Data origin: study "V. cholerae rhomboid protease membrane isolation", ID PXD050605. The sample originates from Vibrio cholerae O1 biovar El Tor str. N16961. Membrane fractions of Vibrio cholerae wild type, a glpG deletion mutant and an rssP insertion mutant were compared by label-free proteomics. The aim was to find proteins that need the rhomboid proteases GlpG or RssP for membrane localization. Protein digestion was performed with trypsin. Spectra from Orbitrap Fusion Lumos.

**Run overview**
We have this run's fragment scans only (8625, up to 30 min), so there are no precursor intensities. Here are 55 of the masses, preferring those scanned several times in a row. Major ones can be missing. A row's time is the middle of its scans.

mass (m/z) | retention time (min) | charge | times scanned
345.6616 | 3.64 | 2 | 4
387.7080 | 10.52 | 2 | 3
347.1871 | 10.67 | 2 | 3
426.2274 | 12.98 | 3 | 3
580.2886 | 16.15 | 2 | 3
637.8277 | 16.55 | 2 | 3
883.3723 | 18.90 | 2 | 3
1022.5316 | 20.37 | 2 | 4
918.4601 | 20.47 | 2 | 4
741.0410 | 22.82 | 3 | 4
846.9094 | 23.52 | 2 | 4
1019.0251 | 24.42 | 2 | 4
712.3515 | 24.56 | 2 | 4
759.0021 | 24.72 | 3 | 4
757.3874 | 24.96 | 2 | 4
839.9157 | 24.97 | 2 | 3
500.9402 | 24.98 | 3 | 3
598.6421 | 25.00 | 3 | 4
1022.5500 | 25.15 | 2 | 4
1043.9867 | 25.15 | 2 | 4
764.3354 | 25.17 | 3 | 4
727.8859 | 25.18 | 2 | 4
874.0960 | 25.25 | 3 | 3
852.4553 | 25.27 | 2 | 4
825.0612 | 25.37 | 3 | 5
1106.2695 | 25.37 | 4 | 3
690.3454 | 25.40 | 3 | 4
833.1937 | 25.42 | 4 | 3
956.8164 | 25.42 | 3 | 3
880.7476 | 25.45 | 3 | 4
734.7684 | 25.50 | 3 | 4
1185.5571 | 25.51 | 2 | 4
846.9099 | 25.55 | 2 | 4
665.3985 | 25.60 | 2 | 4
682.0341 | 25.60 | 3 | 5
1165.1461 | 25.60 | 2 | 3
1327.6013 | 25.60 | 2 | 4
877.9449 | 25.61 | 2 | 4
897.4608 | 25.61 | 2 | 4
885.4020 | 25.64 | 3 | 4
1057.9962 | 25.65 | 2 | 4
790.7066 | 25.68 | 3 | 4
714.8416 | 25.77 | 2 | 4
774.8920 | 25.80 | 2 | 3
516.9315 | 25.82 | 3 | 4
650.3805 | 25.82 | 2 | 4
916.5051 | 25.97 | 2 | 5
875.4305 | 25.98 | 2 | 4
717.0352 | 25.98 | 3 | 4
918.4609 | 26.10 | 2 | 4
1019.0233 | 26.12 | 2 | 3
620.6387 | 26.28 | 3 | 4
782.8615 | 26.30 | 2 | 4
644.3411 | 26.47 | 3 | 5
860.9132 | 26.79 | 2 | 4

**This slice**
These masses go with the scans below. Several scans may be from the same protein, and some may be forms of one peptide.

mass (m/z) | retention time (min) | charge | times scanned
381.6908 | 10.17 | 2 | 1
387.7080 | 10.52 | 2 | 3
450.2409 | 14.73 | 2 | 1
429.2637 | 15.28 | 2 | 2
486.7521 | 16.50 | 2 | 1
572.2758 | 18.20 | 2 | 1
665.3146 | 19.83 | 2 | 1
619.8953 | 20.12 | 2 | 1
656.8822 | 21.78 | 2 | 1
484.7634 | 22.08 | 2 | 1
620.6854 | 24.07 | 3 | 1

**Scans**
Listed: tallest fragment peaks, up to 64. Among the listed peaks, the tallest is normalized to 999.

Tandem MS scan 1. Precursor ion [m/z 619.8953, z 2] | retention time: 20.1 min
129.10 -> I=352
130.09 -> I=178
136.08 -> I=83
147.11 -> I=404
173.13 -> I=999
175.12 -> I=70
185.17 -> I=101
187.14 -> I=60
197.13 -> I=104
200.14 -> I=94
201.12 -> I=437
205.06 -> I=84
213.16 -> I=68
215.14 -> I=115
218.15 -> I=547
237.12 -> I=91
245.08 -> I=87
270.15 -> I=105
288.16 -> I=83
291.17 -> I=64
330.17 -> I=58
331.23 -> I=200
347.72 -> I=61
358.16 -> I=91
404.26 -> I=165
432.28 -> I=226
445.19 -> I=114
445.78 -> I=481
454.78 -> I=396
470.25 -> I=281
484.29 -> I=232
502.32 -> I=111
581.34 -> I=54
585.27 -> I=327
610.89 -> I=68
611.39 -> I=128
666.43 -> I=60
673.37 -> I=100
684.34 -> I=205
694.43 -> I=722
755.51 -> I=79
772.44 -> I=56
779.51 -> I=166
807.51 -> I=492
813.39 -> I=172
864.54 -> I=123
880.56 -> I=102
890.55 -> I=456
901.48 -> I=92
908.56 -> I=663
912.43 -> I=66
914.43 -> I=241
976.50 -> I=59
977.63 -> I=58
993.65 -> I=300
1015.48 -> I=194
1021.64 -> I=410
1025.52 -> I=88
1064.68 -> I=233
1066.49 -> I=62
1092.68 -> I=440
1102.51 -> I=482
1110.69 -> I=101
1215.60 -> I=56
Proposed sequence: RVVEPLITLAK
Estimated confidence: 0.99
Also possible: none
Ions assigned:
147.11,y1
218.15,y2
331.23,y3
432.28,y4
755.51,y7
484.29,b4
581.34,b5
291.17,b5²⁺
694.43,b6
347.72,b6²⁺
807.51,b7
404.26,b7²⁺
908.56,b8
454.78,b8²⁺
1021.64,b9
1092.68,b10
129.10,y1-H2O
130.09,y1-NH3
200.14,y2-H2O
201.12,y2-NH3
890.55,b8-H2O
445.78,b8-H2O²⁺
502.32,b9-H2O²⁺
666.43,a6
779.51,a7
880.56,a8
993.65,a9
1064.68,a10
610.89,p-H2O²⁺
611.39,p-NH3²⁺
187.14,IT-CO internal
197.13,IT-H2O internal
215.14,IT internal
Looks chimeric with: SLSIEDISTTEVDGHTR, 3+, precursor 620.64. Ions: y1 175.12, b3 288.16, y4 470.25, y5 585.27, y6 684.34, y7 813.39, y8 914.43, y9 1015.48, y10 1102.51, y11 1215.60

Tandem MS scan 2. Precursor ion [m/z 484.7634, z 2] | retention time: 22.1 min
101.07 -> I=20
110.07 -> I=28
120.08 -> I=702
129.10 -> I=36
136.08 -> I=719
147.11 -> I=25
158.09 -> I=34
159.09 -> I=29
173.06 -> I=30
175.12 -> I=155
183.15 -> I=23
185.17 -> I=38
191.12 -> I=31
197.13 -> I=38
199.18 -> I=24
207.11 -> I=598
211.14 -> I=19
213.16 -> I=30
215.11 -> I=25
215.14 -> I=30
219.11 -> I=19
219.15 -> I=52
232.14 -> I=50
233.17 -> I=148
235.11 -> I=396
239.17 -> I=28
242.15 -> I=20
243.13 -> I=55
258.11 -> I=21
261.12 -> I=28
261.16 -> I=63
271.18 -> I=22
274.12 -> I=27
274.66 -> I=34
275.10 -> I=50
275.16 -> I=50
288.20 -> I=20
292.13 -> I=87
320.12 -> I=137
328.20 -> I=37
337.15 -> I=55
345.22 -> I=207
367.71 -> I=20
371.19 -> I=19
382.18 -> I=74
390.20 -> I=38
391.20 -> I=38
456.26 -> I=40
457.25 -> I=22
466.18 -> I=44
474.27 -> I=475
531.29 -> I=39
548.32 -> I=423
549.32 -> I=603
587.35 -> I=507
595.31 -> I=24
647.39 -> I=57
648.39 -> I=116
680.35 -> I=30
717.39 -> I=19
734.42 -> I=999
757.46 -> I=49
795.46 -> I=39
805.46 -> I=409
Proposed sequence: YAFLELGR
Estimated confidence: 0.99
Also possible: none
Ions assigned:
175.12,y1
232.14,y2
345.22,y3
474.27,y4
587.35,y5
734.42,y6
367.71,y6²⁺
805.46,y7
235.11,b2
382.18,b3
158.09,y1-NH3
215.11,y2-NH3
328.20,y3-NH3
456.26,y4-H2O
717.39,y6-NH3
207.11,a2
191.12,AF-CO internal
215.14,LE-CO internal
219.11,AF internal
233.17,FL-CO internal
243.13,LE internal
261.16,FL internal
390.20,FLE internal
120.08,immonium F
136.08,immonium Y

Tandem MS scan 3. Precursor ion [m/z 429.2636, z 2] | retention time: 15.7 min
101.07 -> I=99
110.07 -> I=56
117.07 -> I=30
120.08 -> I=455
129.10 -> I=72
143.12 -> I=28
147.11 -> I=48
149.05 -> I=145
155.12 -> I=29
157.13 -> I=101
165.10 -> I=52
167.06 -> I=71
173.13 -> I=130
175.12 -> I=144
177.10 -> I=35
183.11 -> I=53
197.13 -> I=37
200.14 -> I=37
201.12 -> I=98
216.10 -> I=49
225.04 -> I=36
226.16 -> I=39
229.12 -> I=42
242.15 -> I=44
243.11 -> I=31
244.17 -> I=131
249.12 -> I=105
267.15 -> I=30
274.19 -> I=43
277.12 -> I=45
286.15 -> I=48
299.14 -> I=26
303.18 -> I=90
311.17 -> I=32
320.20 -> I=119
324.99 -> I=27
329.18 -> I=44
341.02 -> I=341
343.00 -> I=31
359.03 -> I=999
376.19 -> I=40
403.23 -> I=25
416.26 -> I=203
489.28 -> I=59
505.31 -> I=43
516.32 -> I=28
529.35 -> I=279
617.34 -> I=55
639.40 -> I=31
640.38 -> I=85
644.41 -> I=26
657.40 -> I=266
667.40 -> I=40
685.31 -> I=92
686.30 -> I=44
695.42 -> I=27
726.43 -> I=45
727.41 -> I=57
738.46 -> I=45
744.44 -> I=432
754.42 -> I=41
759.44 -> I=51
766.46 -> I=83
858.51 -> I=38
Proposed sequence: LSQLLQR
Estimated confidence: 0.99
Also possible: none
Ions assigned:
175.12,y1
303.18,y2
416.26,y3
529.35,y4
657.40,y5
744.44,y6
201.12,b2
329.18,b3
286.15,y2-NH3
640.38,y5-NH3
726.43,y6-H2O
727.41,y6-NH3
183.11,b2-H2O
311.17,b3-H2O
173.13,a2
101.07,immonium Q
Looks chimeric with: AINQVDKLEVR, 3+, precursor 428.91. Ions: y2 274.19, y3 403.23, y4 516.32, y5 644.41, y6 759.44, y7 858.51

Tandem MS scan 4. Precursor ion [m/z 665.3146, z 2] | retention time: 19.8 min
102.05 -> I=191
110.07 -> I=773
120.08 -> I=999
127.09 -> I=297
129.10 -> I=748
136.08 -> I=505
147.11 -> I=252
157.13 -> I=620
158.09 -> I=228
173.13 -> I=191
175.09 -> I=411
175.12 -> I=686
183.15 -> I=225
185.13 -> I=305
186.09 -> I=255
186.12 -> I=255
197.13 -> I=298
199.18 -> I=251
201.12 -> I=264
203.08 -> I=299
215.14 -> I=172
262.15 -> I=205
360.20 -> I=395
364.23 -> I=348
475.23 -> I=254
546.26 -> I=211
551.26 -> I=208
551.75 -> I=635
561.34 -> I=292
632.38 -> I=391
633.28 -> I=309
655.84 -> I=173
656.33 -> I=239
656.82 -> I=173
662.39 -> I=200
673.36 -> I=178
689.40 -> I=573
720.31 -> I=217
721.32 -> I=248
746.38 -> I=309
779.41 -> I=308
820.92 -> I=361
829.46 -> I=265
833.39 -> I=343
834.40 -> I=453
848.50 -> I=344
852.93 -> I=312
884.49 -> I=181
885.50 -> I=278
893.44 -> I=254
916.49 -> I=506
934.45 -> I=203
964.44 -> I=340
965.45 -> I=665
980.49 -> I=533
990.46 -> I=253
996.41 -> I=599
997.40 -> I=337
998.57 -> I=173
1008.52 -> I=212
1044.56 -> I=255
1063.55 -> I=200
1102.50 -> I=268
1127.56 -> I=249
Proposed sequence: AMFSNM(+15.99)ASSLVR
Estimated confidence: 0.90
Also possible: none
Ions assigned:
175.12,y1
561.34,y5
632.38,y6
779.41,y7
893.44,y8
980.49,y9
1127.56,y10
203.08,b2
158.09,y1-NH3
916.49,y9-CH4SO
175.09,a2
120.08,immonium F

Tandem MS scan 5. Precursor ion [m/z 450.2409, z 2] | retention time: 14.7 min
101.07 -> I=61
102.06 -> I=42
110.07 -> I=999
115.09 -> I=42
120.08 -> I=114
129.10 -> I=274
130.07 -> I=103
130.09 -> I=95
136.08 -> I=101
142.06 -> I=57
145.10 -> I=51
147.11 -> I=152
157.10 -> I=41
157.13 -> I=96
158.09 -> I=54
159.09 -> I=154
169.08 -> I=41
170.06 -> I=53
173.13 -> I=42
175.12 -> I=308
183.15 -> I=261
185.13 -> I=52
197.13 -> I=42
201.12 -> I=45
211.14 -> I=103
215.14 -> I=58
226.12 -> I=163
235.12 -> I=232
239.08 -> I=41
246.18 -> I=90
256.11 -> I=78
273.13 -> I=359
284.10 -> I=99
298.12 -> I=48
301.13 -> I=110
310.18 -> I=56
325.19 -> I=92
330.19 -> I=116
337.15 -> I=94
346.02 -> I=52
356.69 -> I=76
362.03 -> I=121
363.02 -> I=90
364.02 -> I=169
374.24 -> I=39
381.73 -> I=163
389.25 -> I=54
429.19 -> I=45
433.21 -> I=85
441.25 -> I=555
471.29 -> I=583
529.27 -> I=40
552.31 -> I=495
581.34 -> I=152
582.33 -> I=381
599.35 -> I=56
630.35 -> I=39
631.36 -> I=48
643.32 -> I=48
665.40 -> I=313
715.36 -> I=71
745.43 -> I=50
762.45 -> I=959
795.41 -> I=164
Proposed sequence: NWQPQVK
Estimated confidence: 0.99
Also possible: none
Ions assigned:
147.11,y1
246.18,y2
374.24,y3
471.29,y4
599.35,y5
301.13,b2
429.19,b3
129.10,y1-H2O
130.09,y1-NH3
582.33,y5-NH3
284.10,b2-NH3
273.13,a2
325.19,PQV internal
101.07,immonium Q
159.09,immonium W
Looks chimeric with: HPIYTIR, 2+, precursor 450.26. Ions: y1 175.12, b2 235.12, y3 389.25, y4 552.31, y5 665.40, y6 762.45

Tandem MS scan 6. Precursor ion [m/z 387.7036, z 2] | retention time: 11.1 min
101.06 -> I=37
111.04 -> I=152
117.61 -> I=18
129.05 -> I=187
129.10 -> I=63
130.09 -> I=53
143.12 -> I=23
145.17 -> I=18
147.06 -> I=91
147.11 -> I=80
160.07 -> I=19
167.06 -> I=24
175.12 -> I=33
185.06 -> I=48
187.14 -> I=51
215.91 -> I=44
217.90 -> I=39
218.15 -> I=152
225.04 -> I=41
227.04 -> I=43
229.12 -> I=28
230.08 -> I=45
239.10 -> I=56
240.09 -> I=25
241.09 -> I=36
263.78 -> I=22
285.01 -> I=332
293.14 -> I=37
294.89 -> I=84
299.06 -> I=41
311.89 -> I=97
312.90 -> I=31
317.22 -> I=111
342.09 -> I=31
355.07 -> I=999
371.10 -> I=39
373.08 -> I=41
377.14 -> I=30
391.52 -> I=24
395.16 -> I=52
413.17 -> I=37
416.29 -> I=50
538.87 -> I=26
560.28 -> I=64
Proposed sequence: DNEVVAK
Estimated confidence: 0.90
Also possible: none
Ions assigned:
147.11,y1
218.15,y2
317.22,y3
416.29,y4
230.08,b2
129.10,y1-H2O
130.09,y1-NH3
342.09,b3-NH3

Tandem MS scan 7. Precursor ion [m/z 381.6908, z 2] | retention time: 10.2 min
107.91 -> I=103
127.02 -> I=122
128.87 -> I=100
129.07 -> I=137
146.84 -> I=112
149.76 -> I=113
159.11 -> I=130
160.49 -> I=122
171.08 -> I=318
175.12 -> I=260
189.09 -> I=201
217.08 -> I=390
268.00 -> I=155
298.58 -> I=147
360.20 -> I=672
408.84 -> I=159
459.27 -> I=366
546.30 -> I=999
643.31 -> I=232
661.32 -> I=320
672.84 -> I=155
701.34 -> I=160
Proposed sequence: TDSVANR
Estimated confidence: 0.99
Also possible: none
Ions assigned:
175.12,y1
360.20,y3
459.27,y4
546.30,y5
661.32,y6
217.08,b2
643.31,y6-H2O
189.09,a2

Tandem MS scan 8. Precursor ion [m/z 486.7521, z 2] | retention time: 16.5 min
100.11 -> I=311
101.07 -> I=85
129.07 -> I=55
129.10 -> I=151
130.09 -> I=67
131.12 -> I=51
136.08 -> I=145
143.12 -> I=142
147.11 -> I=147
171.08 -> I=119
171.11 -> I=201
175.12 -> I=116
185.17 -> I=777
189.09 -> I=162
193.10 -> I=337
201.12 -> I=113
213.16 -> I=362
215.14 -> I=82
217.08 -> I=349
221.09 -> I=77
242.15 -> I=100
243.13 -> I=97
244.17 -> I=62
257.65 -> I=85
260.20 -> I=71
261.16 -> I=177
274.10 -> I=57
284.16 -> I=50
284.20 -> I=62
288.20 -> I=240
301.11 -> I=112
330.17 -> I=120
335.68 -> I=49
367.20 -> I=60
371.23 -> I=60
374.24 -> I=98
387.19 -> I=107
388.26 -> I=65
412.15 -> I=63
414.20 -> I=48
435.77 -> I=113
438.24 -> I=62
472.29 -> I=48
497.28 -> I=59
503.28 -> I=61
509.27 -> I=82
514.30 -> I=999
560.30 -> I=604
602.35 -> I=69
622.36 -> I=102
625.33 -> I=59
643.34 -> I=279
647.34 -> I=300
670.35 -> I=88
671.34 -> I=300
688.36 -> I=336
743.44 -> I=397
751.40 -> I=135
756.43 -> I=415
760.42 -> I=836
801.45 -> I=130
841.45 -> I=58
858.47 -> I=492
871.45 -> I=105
Proposed sequence: TDLEPEIR
Estimated confidence: 0.99
Also possible: none
Ions assigned:
175.12,y1
288.20,y2
514.30,y4
257.65,y4²⁺
643.34,y5
756.43,y6
871.45,y7
217.08,b2
330.17,b3
625.33,y5-H2O
189.09,a2
Looks chimeric with: LGLQGDQIK, 2+, precursor 486.28. Ions: y1 147.11, b2 171.11, y2 260.20, b3 284.20, y3 388.26, y4 503.28, y5 560.30, y6 688.36, y7 801.45, y8 858.47

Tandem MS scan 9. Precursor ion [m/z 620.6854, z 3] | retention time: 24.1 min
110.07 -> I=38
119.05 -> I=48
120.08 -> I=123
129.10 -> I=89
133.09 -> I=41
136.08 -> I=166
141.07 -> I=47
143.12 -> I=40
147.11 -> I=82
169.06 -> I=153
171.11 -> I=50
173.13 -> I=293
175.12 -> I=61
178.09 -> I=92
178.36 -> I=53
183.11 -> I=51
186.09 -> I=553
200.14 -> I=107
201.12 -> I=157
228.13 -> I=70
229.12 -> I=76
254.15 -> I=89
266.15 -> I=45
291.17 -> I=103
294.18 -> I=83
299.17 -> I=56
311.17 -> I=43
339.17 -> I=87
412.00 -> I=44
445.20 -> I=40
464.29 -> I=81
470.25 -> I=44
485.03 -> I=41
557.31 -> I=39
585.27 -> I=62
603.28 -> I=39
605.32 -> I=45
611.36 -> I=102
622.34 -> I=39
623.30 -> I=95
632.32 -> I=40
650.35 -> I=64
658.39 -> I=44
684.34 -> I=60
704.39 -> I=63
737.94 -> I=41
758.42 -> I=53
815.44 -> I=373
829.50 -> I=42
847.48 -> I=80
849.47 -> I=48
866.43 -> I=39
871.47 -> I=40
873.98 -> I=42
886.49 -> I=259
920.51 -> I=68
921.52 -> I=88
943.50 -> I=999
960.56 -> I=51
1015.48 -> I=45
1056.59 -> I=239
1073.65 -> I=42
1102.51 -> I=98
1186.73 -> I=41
Proposed sequence: IDSAGMVLLIHLIEHAK
Estimated confidence: 0.90
Also possible: none
Ions assigned:
147.11,y1
299.17,y5²⁺
847.48,y7
960.56,y8
1073.65,y9
1186.73,y10
873.98,y16²⁺
229.12,b2
129.10,y1-H2O
200.14,y2-H2O
201.12,a2
110.07,immonium H
Looks chimeric with: SLSIEDISTTEVDGHTR, 3+, precursor 620.64. Ions: y1 175.12, y4 470.25, y6 684.34, y9 1015.48, y10 1102.51

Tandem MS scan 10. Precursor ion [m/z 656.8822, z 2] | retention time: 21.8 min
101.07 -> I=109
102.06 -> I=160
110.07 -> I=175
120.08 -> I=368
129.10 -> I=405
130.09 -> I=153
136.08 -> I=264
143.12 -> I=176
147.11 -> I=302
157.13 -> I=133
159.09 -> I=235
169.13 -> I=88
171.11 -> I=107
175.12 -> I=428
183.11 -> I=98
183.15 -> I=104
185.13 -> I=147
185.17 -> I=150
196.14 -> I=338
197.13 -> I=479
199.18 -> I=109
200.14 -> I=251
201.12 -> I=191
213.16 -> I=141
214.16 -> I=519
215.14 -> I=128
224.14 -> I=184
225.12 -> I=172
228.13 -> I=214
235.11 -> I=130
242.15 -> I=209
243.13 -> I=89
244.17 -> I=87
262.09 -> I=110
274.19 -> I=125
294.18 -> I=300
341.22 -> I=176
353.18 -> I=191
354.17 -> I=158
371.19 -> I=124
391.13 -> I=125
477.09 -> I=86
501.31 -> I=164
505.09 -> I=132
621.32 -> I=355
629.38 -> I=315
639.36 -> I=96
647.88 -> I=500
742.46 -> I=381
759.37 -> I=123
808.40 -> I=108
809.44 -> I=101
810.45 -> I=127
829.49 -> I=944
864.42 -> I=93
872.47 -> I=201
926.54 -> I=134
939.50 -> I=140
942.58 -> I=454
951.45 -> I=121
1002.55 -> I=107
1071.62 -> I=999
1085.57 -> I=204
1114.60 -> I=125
Proposed sequence: QIELSLQQVVR
Estimated confidence: 0.99
Also possible: none
Ions assigned:
175.12,y1
274.19,y2
501.31,y4
629.38,y5
742.46,y6
829.49,y7
942.58,y8
1071.62,y9
242.15,b2
371.19,b3
224.14,b2-H2O
225.12,b2-NH3
353.18,b3-H2O
354.17,b3-NH3
101.07,a1
214.16,a2
647.88,p-H2O²⁺
183.11,LS-H2O internal
200.14,QV-CO internal
201.12,LS internal
215.14,IE-CO internal
228.13,QV internal
243.13,IE internal
102.06,immonium E

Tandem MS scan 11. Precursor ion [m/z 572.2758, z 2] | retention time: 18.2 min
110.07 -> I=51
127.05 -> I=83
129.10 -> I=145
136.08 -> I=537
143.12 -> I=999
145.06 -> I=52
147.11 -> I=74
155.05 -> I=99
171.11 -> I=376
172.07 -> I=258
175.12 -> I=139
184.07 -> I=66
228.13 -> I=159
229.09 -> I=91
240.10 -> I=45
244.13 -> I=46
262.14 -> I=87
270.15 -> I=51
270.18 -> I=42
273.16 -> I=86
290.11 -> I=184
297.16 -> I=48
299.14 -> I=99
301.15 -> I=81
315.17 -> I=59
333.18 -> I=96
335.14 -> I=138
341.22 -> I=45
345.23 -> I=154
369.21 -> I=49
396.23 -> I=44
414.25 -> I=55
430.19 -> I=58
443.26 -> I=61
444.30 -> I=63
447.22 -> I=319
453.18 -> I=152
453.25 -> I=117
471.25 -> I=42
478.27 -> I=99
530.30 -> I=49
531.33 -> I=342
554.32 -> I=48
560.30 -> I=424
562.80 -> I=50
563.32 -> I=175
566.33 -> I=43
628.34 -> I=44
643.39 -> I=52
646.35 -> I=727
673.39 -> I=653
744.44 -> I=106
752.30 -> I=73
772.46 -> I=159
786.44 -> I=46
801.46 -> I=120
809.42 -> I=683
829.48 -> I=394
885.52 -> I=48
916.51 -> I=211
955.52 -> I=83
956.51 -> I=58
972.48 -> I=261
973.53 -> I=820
Proposed sequence: GNYYDSVGLR
Estimated confidence: 0.99
Also possible: none
Ions assigned:
175.12,y1
345.23,y3
444.30,y4
531.33,y5
646.35,y6
809.42,y7
972.48,y8
172.07,b2
335.14,b3
628.34,y6-H2O
315.17,y6-NH3²⁺
155.05,b2-NH3
244.13,SVG internal
270.18,VGL internal
136.08,immonium Y
Looks chimeric with: GLGSGVIINADK, 2+, precursor 572.32. Ions: y1 147.11, b2 171.11, b3 228.13, y2 262.14, y3 333.18, y4 447.22, b6 471.25, y5 560.30, y6 673.39, y7 772.46, y8 829.48, y9 916.51, y10 973.53

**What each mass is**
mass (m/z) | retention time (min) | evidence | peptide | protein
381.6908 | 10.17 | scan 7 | TDSVANR | rplQ
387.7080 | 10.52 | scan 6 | DNEVVAK | rplQ
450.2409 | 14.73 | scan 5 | NWQPQVK | Anti-sigma B factor antagonist, putative (Q9KP60)
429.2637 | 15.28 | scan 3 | LSQLLQR | Lipoprotein NlpI (Q9KU75)
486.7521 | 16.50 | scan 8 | TDLEPEIR | Lipoprotein NlpI (Q9KU75)
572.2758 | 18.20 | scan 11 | GNYYDSVGLR | Lipoprotein NlpI (Q9KU75)
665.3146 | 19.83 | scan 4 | AMFSNM(+15.99)ASSLVR | rplQ
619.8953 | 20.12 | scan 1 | RVVEPLITLAK | rplQ
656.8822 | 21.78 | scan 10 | QIELSLQQVVR | Anti-sigma B factor antagonist, putative (Q9KP60)
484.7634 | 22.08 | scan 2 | YAFLELGR | Lipoprotein NlpI (Q9KU75)
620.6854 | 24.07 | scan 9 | IDSAGMVLLIHLIEHAK | Anti-sigma B factor antagonist, putative (Q9KP60)

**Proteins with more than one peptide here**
- Scans 1, 4, 6 and 7: 4 peptides of Large ribosomal subunit protein bL17 (rplQ, Q9KP09). These scans cover residues 19-30, 46-63 and 72-78 of its 128 residues.
- Scans 2, 3, 8 and 11: 4 peptides of Lipoprotein NlpI (VC_0648, Q9KU75). These scans cover residues 51-65, 73-82 and 276-283 of its 303 residues.
- Scans 5, 9 and 10: 3 peptides of Anti-sigma B factor antagonist, putative (VC_2516, Q9KP60). These scans cover residues 34-68 of its 109 residues.